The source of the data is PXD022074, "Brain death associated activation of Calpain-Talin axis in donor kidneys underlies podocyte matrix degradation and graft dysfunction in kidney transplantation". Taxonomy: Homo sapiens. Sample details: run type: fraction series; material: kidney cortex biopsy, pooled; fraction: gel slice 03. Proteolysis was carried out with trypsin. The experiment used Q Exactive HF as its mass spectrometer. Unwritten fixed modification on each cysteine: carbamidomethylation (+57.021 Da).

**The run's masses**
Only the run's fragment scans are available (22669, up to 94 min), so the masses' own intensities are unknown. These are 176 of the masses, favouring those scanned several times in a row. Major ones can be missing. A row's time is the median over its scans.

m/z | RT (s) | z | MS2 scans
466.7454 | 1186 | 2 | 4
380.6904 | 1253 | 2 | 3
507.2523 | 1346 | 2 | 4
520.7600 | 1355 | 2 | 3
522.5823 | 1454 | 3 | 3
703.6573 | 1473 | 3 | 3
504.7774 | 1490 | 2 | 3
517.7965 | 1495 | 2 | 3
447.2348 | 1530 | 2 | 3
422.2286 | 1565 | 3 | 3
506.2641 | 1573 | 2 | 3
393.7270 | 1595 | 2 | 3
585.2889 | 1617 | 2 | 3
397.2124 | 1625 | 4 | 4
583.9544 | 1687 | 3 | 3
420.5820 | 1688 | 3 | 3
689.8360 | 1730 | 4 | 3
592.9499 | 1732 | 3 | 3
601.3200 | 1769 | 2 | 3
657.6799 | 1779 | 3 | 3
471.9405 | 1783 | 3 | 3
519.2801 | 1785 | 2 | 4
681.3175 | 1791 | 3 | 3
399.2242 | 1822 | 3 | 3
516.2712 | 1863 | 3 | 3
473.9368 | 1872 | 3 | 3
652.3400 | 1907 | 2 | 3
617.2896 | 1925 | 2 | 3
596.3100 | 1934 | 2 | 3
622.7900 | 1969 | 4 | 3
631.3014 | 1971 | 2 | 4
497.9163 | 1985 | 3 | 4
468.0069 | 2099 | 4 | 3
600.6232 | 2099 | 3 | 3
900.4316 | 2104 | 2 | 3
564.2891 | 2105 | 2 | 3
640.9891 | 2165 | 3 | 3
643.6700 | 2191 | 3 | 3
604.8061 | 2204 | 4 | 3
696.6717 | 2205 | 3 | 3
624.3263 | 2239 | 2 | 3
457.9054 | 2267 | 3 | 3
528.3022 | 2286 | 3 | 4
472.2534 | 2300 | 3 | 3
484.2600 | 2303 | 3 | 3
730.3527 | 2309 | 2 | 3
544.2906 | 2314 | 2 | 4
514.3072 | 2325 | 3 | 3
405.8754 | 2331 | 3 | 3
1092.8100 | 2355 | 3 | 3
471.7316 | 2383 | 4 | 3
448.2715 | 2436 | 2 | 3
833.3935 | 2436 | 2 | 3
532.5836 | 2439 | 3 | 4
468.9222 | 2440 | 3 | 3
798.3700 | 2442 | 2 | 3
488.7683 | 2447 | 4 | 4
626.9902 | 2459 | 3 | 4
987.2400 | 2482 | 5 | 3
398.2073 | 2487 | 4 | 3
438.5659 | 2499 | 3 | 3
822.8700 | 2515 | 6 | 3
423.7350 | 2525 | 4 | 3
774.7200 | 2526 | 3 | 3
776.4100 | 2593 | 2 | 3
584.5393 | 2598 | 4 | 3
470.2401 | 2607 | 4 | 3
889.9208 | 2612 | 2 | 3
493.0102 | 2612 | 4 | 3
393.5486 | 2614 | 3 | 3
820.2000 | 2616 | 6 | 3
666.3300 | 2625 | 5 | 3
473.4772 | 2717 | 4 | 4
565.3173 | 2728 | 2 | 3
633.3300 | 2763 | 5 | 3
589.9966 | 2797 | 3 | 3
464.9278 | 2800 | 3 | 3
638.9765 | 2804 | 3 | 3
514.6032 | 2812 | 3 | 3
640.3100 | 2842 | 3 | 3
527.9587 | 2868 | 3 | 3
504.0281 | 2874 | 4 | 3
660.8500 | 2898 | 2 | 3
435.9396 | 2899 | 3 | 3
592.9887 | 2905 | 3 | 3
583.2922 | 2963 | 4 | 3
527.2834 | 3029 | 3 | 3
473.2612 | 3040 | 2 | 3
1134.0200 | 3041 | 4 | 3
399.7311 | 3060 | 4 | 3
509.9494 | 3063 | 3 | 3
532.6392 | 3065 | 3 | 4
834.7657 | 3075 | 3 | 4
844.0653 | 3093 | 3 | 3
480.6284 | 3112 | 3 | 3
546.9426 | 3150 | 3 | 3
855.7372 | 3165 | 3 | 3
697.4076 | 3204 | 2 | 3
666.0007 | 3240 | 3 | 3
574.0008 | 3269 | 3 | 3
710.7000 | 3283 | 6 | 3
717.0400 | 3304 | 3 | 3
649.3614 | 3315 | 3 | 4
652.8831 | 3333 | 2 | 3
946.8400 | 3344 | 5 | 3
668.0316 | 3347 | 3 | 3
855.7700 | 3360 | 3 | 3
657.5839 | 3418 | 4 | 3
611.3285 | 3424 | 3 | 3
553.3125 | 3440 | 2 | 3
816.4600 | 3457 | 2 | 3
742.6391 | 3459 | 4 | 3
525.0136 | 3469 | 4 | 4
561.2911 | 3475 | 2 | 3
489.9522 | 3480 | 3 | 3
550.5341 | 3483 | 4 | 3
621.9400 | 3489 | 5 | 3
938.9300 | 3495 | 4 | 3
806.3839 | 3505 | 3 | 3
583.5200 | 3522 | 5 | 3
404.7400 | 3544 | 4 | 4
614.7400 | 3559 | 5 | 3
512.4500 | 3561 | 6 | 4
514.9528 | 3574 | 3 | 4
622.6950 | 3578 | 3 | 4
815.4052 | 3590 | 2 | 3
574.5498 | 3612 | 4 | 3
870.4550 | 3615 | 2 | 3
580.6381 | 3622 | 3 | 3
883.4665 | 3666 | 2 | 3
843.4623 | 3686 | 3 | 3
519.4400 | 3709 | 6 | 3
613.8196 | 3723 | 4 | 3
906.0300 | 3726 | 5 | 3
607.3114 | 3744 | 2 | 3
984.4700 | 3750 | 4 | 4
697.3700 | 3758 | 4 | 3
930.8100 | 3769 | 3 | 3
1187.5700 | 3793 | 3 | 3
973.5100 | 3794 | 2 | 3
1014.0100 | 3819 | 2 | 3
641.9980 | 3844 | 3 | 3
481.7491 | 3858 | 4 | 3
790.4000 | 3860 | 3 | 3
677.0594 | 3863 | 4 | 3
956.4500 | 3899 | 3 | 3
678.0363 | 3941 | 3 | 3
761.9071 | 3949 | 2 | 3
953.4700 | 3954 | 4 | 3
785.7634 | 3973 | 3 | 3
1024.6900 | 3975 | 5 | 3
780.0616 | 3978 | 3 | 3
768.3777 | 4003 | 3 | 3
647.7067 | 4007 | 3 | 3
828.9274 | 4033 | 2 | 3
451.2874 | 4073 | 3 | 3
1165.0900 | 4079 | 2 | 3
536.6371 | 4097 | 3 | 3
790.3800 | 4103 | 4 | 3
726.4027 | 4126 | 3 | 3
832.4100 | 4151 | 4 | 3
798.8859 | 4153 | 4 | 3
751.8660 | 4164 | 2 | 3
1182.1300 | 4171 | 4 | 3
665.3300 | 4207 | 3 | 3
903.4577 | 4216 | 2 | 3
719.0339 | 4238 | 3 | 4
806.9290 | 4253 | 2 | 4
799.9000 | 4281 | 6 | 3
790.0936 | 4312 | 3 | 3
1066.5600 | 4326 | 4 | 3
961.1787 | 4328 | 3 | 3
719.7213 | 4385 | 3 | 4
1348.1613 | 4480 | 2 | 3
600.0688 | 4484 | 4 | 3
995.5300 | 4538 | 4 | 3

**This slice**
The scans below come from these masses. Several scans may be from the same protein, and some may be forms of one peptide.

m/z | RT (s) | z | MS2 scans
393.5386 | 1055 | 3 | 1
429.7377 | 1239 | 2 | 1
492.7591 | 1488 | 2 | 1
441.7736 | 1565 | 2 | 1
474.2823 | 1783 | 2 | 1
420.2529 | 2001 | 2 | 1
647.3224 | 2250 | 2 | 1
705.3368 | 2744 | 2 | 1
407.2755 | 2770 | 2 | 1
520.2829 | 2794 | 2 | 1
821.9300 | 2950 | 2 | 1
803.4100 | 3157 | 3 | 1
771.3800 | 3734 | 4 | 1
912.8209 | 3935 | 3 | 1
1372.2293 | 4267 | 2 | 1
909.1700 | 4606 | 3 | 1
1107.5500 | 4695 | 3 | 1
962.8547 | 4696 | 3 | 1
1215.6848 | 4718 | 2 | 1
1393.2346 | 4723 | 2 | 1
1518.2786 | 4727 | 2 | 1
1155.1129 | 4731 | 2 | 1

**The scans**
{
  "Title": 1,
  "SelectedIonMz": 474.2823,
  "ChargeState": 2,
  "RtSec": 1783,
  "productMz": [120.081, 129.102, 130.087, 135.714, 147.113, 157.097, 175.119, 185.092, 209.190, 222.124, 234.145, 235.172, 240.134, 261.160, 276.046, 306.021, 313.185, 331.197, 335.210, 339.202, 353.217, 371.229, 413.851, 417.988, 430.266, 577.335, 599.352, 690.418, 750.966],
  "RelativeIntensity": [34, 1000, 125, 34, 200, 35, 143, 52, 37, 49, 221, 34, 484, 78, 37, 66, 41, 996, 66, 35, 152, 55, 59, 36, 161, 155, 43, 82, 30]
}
Shortlist:
#1 EKIFVPSK	very strong
Ion assignments: 129.102 y1-H2O, 331.197 y3, 240.134 b2-H2O, 234.145 y2, 147.113 y1, 430.266 y4, 577.335 y5, 353.217 b3-H2O, 130.087 y1-NH3, 690.418 y6, 261.160 int(IF), 371.229 b3, 185.092 int(PS), 599.352 b5-H2O, 313.185 y3-H2O, 157.097 int(PS-CO), 120.081 immonium F

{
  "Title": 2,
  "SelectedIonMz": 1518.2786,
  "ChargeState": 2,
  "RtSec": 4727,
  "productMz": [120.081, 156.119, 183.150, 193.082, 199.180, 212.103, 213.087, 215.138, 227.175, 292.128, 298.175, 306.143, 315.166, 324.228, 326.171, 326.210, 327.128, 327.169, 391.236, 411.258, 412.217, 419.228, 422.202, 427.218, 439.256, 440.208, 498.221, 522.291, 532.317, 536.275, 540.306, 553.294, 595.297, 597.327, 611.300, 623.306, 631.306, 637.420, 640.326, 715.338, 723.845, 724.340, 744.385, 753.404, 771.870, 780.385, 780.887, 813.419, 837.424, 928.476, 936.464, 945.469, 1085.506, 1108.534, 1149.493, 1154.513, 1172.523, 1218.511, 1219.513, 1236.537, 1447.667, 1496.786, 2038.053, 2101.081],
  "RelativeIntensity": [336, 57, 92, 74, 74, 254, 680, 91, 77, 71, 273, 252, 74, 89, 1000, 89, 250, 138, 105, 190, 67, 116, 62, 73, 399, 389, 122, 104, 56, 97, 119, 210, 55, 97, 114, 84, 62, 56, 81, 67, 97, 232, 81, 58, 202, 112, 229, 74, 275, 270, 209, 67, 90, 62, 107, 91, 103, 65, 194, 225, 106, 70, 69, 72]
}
Shortlist:
#1 ENTLM[+15.9949]FM[+15.9949]HLSPILLLSLNPDIITGFSS	strong
Ion assignments: 326.171 int(PDI), 439.256 int(PDII), 440.208 b4-H2O, 120.081 immonium F, 298.175 int(LSP), 928.476 b16-NH3^2, 306.143 int(TGF), 327.128 b3-H2O, 1236.537 b10, 936.464 y9, 771.870 b13-NH3^2, 1219.513 b10-NH3, 411.258 int(LSPI), 498.221 y5, 540.306 int(PDIIT), 419.228 int(ITGF), 611.300 y6, 780.385 b13^2, 1149.493 b9, 597.327 int(PDIITG), 1085.506 b9-CH4SO, 324.228 int(PIL), 193.082 y2, 315.166 int(SLN), 292.128 int(GFS), 412.217 int(SLNP), 1218.511 b10-H2O

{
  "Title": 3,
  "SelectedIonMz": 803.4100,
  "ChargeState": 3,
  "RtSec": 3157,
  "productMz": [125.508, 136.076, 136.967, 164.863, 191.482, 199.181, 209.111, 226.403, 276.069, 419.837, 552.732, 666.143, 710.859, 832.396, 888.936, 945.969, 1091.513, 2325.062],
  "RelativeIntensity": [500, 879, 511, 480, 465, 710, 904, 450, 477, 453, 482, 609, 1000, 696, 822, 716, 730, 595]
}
Shortlist:
#1 ILYQNLNEPTTWSLTSDRTR	strong
Ion assignments: 710.859 y12^2, 136.076 immonium Y, 888.936 y15^2, 1091.513 y18^2, 945.969 y16^2, 199.181 a2, 832.396 y14^2

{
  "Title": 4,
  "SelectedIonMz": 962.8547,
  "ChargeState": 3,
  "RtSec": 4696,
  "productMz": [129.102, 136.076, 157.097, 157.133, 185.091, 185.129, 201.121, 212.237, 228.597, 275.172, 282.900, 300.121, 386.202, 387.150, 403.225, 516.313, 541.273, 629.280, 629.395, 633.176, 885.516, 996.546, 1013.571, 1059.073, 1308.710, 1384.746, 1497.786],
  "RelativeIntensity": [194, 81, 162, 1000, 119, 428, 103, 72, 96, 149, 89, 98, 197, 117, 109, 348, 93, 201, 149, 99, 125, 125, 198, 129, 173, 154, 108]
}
Shortlist:
#1 ALSPSDSLEIFTKLEEIQQQILQQK	strong
Ion assignments: 157.133 a2, 185.129 b2, 516.313 y4, 629.280 int(PSDSLE), 1013.571 y8, 386.202 y3-NH3, 129.102 y1-H2O, 157.097 int(SP-CO), 1384.746 y11, 629.395 y5, 275.172 y2, 885.516 y7, 996.546 y8-NH3, 185.091 int(SP), 387.150 int(SPSD), 403.225 y3, 300.121 int(PSD)

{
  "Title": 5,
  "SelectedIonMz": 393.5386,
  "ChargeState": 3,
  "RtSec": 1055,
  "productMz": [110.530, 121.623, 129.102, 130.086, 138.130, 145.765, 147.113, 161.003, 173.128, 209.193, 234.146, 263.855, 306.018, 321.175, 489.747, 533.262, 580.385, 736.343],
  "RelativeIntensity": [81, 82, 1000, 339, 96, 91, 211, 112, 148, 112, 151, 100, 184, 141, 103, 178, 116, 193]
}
Shortlist:
#1 ISGGKENTASSK	very strong
Ion assignments: 129.102 y1-H2O, 130.086 y1-NH3, 147.113 y1, 736.343 y7, 533.262 y11^2, 234.146 y2, 173.128 a2, 321.175 y3, 489.747 y10^2

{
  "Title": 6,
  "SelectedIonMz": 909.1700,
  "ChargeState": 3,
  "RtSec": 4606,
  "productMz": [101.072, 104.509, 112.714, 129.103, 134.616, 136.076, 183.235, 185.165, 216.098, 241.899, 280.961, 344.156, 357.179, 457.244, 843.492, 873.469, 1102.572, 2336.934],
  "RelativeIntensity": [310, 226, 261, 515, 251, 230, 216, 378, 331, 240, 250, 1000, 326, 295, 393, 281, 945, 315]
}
Shortlist:
#1 TNQLLQDIKLLENVTQEQNELLK isolated at M+1	weak
Ion assignments: 344.156 b3, 1102.572 y9, 129.103 y1-H2O, 216.098 b2, 357.179 int(LQD), 101.072 immonium Q, 457.244 b4, 873.469 y7

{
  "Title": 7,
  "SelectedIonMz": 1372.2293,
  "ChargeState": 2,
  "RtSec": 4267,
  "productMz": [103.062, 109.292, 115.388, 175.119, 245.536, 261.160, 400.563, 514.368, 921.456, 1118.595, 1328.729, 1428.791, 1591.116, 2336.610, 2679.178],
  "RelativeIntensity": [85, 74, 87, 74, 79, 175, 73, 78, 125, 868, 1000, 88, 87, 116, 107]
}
Shortlist:
#1 LFYAPAAGGPEELVPIPGNTNYAILR	weak
Ion assignments: 1328.729 y12, 1118.595 y10, 261.160 b2, 175.119 y1

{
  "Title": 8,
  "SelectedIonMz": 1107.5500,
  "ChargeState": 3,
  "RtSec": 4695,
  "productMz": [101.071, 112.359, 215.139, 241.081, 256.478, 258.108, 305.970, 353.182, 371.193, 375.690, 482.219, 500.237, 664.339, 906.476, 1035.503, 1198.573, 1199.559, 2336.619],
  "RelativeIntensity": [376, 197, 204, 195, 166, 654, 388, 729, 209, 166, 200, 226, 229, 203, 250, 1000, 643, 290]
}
Shortlist:
#1 ELQEIDSGISTHLQELTNIYEELNVFER isolated at M+1	weak
#2 ELQEIDSGISTHLQELTN[+0.9840]IYEELNVFER	very weak
Ion assignments, taking the likeliest candidate: 1198.573 y9, 353.182 b3-H2O, 258.108 int(QE), 101.071 immonium Q, 1035.503 y8, 664.339 y5, 500.237 b4, 371.193 b3, 215.139 a2, 906.476 y7, 482.219 b4-H2O

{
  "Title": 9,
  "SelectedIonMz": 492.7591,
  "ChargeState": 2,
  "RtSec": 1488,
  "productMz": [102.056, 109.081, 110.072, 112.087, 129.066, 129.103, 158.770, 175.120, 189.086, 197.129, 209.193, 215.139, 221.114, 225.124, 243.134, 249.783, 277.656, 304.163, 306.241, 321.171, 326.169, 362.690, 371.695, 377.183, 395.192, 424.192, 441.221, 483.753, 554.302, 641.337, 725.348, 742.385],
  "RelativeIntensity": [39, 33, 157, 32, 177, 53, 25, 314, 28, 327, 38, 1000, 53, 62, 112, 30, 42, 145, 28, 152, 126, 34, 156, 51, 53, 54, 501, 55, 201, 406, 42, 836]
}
Shortlist:
#1 EITSLHER	very strong
Ion assignments: 215.139 a2, 742.385 y6, 441.221 y3, 641.337 y5, 175.120 y1, 554.302 y4, 110.072 immonium H, 371.695 y6^2, 321.171 y5^2, 304.163 y2, 326.169 b3-H2O, 243.134 b2, 225.124 b2-H2O, 483.753 p-H2O^2, 424.192 y3-NH3, 277.656 y4^2, 102.056 a1, 362.690 y6-H2O^2, 112.087 immonium R-NH3, 189.086 int(TS)

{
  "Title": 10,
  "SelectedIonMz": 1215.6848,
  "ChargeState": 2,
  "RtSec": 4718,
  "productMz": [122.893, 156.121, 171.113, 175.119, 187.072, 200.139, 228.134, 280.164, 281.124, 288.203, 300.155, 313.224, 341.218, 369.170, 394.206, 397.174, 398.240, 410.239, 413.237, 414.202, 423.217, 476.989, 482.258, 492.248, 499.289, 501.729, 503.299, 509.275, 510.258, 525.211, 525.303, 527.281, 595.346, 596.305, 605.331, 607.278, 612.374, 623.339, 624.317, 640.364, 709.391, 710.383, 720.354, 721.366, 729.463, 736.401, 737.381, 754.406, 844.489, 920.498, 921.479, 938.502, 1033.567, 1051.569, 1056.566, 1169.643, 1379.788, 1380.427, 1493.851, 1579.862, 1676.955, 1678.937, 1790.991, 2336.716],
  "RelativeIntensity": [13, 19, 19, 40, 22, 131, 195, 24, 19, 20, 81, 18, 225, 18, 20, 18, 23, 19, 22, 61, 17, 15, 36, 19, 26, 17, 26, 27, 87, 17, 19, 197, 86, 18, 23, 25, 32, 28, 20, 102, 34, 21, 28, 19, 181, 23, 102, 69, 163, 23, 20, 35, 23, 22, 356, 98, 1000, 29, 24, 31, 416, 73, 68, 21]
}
Shortlist:
#1 NLLGELNPSIPLLPDDILSQIR	very strong
Ion assignments: 1379.788 y12, 1676.955 y15, 1056.566 y9, 341.218 b3, 527.281 b5, 228.134 b2, 729.463 y6, 844.489 y7, 200.139 a2, 640.364 b6, 737.381 b7-NH3, 1169.643 y10, 510.258 b5-NH3, 300.155 int(LGE), 754.406 b7, 1790.991 y16, 175.119 y1, 938.502 b9, 612.374 a6, 623.339 b6-NH3, 509.275 b5-H2O, 499.289 a5, 398.240 b4, 736.401 b7-H2O, 1033.567 b10-H2O, 187.072 int(GE), 413.237 int(LLGE), 1051.569 b10, 288.203 y2, 171.113 int(LG), 313.224 a3

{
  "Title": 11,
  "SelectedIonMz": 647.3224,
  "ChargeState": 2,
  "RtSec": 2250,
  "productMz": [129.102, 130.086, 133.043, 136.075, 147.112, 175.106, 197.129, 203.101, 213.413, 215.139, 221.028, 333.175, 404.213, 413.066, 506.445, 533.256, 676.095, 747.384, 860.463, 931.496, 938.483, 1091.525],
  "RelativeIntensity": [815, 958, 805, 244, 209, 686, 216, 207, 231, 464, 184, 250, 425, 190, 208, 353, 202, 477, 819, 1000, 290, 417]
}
Shortlist:
#1 TTCALTLEAGEK	very strong
Ion assignments: 931.496 y9, 130.086 y1-NH3, 860.463 y8, 129.102 y1-H2O, 133.043 immonium C(cam), 175.106 a2, 747.384 y7, 215.139 int(LT), 404.213 y4, 1091.525 y10, 533.256 y5, 333.175 y3, 197.129 int(LT-H2O), 147.112 y1, 203.101 b2

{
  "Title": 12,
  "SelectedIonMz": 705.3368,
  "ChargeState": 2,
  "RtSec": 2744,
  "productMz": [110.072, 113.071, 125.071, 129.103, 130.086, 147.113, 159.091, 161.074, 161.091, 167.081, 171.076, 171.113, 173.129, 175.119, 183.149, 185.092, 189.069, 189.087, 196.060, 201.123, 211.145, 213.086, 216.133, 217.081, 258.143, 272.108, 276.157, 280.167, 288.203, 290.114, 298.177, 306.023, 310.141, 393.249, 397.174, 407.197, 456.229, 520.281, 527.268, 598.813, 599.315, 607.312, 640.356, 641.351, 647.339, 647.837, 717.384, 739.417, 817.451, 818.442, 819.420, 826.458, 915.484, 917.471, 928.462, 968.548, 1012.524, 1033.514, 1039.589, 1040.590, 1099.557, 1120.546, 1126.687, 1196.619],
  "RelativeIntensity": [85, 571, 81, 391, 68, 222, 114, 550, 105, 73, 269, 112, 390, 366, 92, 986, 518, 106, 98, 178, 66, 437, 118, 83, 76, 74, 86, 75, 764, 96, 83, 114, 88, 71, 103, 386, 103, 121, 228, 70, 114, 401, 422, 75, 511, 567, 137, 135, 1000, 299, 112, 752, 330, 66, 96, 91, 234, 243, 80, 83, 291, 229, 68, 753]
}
Shortlist:
#1 GMTSSEPISIMEK	very strong
Ion assignments: 817.451 y7, 161.074 a2, 189.069 b2, 607.312 y5, 129.103 y1-H2O, 407.197 y3, 1033.514 y9, 1120.546 y10, 147.113 y1, 520.281 y4, 290.114 b3, 276.157 y2, 298.177 int(PIS), 258.143 y2-H2O, 280.167 int(PIS-H2O), 272.108 b3-H2O, 130.086 y1-NH3
Probable second peptide in the scan: DPPSWSVLAGHSR (2+), giving 175.119 y1, 213.086 b2, 310.141 b3, 397.174 b4, 456.229 y4, 527.268 y5, 640.356 y6, 739.417 y7, 826.458 y8, 1099.557 y10, 1196.619 y11

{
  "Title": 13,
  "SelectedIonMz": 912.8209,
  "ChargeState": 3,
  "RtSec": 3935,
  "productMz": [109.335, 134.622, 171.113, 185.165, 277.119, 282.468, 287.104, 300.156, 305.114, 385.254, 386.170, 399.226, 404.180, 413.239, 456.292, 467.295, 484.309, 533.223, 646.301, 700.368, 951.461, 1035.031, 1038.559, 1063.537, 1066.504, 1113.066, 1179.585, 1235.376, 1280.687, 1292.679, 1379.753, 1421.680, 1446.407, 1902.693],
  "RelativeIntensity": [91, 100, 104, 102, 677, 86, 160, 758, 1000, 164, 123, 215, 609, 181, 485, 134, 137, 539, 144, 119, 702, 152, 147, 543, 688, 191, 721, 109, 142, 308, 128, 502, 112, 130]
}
Shortlist:
#1 LGELVVGPYDNTVVLEELRAGTTYK	strong
Ion assignments: 300.156 b3, 1063.537 y19^2, 399.226 int(GELV), 413.239 b4, 1035.031 y18^2, 1038.559 y9, 1280.687 y11, 1379.753 y12, 171.113 b2

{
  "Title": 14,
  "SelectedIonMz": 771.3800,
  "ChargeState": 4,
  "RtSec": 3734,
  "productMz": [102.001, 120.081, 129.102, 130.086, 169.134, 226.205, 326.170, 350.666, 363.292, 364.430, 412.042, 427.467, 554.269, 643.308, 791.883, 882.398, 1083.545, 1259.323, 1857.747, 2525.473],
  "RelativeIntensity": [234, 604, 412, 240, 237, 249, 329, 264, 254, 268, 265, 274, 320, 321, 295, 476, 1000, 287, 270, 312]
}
Shortlist: not identified

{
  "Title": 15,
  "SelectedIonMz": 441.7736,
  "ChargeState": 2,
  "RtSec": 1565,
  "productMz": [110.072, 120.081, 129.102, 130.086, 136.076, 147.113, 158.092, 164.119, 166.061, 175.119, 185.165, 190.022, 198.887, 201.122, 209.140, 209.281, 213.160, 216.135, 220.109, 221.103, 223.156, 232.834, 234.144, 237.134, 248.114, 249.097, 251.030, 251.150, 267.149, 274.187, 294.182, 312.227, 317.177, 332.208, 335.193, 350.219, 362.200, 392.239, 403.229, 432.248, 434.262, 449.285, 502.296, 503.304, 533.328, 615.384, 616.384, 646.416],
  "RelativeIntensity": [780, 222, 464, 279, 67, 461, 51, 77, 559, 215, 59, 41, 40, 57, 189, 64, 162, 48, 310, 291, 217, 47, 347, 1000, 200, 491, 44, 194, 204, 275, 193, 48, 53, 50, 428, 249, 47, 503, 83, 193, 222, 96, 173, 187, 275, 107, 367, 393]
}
Shortlist:
#1 VHIVVTSK	very strong
Ion assignments: 237.134 b2, 110.072 immonium H, 392.239 y7^2, 129.102 y1-H2O, 147.113 y1, 335.193 y3, 646.416 y6, 234.144 y2, 130.086 y1-NH3, 533.328 y5, 350.219 b3, 434.262 y4, 223.156 int(HI-CO), 251.150 int(HI), 209.140 a2, 213.160 int(IV), 449.285 b4, 185.165 int(IV-CO), 201.122 int(VT), 332.208 b3-H2O, 312.227 int(IVV), 216.135 y2-H2O

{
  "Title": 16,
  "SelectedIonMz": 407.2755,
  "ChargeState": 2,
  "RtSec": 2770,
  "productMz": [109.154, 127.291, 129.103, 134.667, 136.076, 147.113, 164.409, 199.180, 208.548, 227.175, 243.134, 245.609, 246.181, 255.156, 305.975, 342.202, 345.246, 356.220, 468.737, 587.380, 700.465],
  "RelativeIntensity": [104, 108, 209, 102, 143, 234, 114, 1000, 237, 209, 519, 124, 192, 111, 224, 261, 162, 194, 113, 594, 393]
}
Shortlist:
#1 ILLEVVK	strong
Ion assignments: 199.180 a2, 587.380 y5, 243.134 int(LE), 700.465 y6, 342.202 int(LEV), 147.113 y1, 129.103 y1-H2O, 227.175 b2, 356.220 int(LLE), 246.181 y2, 345.246 y3

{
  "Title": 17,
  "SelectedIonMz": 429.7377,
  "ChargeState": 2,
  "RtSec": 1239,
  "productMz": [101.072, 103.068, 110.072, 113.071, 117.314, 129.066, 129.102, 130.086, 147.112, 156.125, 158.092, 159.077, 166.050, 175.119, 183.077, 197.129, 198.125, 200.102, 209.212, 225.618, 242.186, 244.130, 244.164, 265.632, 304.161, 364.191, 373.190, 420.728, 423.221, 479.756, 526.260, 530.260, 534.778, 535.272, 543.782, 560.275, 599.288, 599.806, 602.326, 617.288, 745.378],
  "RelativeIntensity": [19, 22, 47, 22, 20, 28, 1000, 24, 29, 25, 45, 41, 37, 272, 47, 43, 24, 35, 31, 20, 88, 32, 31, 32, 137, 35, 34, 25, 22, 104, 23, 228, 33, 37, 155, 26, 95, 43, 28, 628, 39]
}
Shortlist:
#1 LKSPEER	strong
Ion assignments: 617.288 y5, 175.119 y1, 530.260 y4, 304.161 y2, 242.186 b2, 158.092 y1-NH3, 745.378 y6, 364.191 y6-H2O^2, 373.190 y6^2, 265.632 y4^2, 420.728 p-H2O^2

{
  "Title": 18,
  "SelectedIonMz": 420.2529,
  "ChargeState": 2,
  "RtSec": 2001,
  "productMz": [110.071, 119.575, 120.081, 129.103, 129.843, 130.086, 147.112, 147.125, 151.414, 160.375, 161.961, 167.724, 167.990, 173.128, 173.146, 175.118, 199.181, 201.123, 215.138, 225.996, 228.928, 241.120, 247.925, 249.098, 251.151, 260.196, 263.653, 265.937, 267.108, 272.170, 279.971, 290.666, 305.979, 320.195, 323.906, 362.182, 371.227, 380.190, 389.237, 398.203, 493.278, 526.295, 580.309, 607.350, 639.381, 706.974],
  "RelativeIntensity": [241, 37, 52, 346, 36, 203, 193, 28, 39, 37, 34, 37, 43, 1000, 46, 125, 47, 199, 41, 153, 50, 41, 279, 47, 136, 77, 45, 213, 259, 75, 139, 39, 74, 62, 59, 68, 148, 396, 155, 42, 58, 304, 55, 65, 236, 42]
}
Shortlist:
#1 SLIHELK	very strong
Ion assignments: 173.128 a2, 380.190 int(IHE), 129.103 y1-H2O, 526.295 y4, 267.108 int(HE), 110.071 immonium H, 639.381 y5, 130.086 y1-NH3, 201.123 b2, 147.112 y1, 389.237 y3, 371.227 y3-H2O, 251.151 int(IH), 260.196 y2, 362.182 int(IHE-H2O), 320.195 y5^2, 493.278 int(LIHE), 580.309 b5, 249.098 int(HE-H2O), 263.653 y4^2

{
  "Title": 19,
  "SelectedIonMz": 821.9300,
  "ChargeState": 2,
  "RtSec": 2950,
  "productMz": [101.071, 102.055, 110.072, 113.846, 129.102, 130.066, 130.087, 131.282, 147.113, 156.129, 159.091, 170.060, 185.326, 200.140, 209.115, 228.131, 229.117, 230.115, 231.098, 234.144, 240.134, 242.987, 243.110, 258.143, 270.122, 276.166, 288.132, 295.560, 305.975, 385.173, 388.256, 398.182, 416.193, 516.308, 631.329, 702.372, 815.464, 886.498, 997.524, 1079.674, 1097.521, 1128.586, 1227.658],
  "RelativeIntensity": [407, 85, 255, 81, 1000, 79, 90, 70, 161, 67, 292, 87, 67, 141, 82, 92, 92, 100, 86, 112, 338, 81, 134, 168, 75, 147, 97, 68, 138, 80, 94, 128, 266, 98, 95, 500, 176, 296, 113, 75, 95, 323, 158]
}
Shortlist:
#1 WTQVNQAIADQLQK	very strong
Ion assignments: 129.102 y1-H2O, 702.372 y6, 101.071 immonium Q, 1128.586 y10, 886.498 y8, 159.091 immonium W, 416.193 b3, 815.464 y7, 258.143 y2-NH3, 147.113 y1, 1227.658 y11, 200.140 int(QV-CO), 398.182 b3-H2O, 997.524 y9-NH3, 516.308 y4, 288.132 b2, 631.329 y5, 388.256 y3, 228.131 int(QV), 130.087 y1-NH3, 270.122 b2-H2O

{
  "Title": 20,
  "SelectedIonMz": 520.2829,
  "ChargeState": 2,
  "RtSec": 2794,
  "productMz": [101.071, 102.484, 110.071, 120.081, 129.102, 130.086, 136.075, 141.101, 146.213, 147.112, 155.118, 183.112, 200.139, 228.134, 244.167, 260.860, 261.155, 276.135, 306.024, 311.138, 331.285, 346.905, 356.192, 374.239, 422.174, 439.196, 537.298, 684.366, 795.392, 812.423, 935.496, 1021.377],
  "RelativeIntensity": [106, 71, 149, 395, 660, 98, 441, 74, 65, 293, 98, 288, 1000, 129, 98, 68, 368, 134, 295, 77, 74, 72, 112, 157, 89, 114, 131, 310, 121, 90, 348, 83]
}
Shortlist:
#1 NLQFYLNK	very strong
Ion assignments: 200.139 a2, 129.102 y1-H2O, 136.075 immonium Y, 120.081 immonium F, 261.155 y2, 684.366 y5, 147.112 y1, 374.239 y3, 276.135 int(QF), 537.298 y4, 228.134 b2, 439.196 int(QFY), 356.192 b3, 101.071 immonium Q, 130.086 y1-NH3, 812.423 y6, 311.138 int(FY)

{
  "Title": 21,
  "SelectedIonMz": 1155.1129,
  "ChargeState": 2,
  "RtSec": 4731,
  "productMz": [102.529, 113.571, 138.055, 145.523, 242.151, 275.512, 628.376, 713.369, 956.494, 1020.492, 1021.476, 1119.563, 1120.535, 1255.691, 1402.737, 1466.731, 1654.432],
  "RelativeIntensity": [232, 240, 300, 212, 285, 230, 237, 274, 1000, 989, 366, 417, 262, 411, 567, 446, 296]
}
Shortlist:
#1 GALLFNNIFSIVPAILM[+15.9949]GCSR	weak
Ion assignments: 956.494 y9-CH4SO, 1020.492 y9, 1466.731 y13, 1119.563 y10, 242.151 b3, 713.369 b7-NH3

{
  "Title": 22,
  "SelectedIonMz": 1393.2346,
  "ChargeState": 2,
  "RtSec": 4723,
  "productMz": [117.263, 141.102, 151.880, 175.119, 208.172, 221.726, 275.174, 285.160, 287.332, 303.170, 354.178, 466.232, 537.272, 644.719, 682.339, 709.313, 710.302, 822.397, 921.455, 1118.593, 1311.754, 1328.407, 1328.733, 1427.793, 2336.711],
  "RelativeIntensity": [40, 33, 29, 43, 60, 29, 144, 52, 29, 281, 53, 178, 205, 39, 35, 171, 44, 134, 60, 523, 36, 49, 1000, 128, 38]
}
Shortlist:
#1 [+42.0106]-LFYAPAAGGPEELVPIPGNTNYAILR	very weak
Ion assignments: 1328.733 y12, 1118.593 y10, 303.170 b2, 537.272 b4, 466.232 b3, 275.174 a2, 1427.793 y13, 354.178 int(PAAGG), 285.160 b2-H2O, 175.119 y1

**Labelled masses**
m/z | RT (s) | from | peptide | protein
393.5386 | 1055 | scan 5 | ISGGKENTASSK | AKAP9
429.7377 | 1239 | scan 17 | LKSPEER | SYNE2
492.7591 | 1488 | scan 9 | EITSLHER | TPR
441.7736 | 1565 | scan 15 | VHIVVTSK | COL12A1
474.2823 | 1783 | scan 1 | EKIFVPSK | COL12A1
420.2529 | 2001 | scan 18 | SLIHELK | SYNE2
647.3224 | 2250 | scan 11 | TTCALTLEAGEK | SYNE2
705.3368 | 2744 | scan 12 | GMTSSEPISIMEK | COL12A1
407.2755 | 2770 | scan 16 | ILLEVVK | AKAP9 (or a close relative)
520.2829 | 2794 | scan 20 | NLQFYLNK | SYNE2
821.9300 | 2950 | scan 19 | WTQVNQAIADQLQK | SYNE2
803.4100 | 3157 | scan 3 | ILYQNLNEPTTWSLTSDRTR | AKAP9
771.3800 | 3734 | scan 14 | not assigned | -
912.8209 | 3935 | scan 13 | LGELVVGPYDNTVVLEELRAGTTYK | COL12A1
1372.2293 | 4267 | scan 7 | LFYAPAAGGPEELVPIPGNTNYAILR (uncertain) | COL12A1, if the peptide is right
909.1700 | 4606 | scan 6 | TNQLLQDIKLLENVTQEQNELLK isolated at M+1 (uncertain) | SYNE2, if the peptide is right
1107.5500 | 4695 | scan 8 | ELQEIDSGISTHLQELTNIYEELNVFER isolated at M+1 (only a guess) | SYNE2, if the peptide is right
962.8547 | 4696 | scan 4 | ALSPSDSLEIFTKLEEIQQQILQQK | SYNE2
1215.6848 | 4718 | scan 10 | NLLGELNPSIPLLPDDILSQIR | SYNE2
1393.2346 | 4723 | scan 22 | [+42.0106]-LFYAPAAGGPEELVPIPGNTNYAILR (only a guess) | COL12A1, if the peptide is right
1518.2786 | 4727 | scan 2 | ENTLM[+15.9949]FM[+15.9949]HLSPILLLSLNPDIITGFSS | MT-ND4
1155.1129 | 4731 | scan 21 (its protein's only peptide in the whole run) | GALLFNNIFSIVPAILM[+15.9949]GCSR (uncertain) | SLC2A5, if the peptide is right (rests on one peptide)

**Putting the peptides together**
- Scans 1, 12, 13 and 15: 4 peptides of Collagen alpha-1(XII) chain (COL12A1, Q99715). These scans cover residues 409-421, 528-535, 1130-1154 and 2651-2658 of its 3063 residues. Scans 7 and 22 may belong here too.
- Scans 3, 5 and 16: 3 peptides of A-kinase anchor protein 9 (AKAP9, Q99996). These scans cover residues 1464-1475, 1734-1740 and 3459-3478 of its 3907 residues. 1 of the peptides could also come from a close relative.
- Scans 4, 10, 11, 17, 18, 19 and 20: 7 peptides of Nesprin-2 (SYNE2, Q8WXH0). These scans cover residues 1600-1607, 1770-1794, 2653-2659, 2745-2766, 5366-5379, 5739-5745 and 5756-5767 of its 6885 residues. Scans 6 and 8 may belong here too.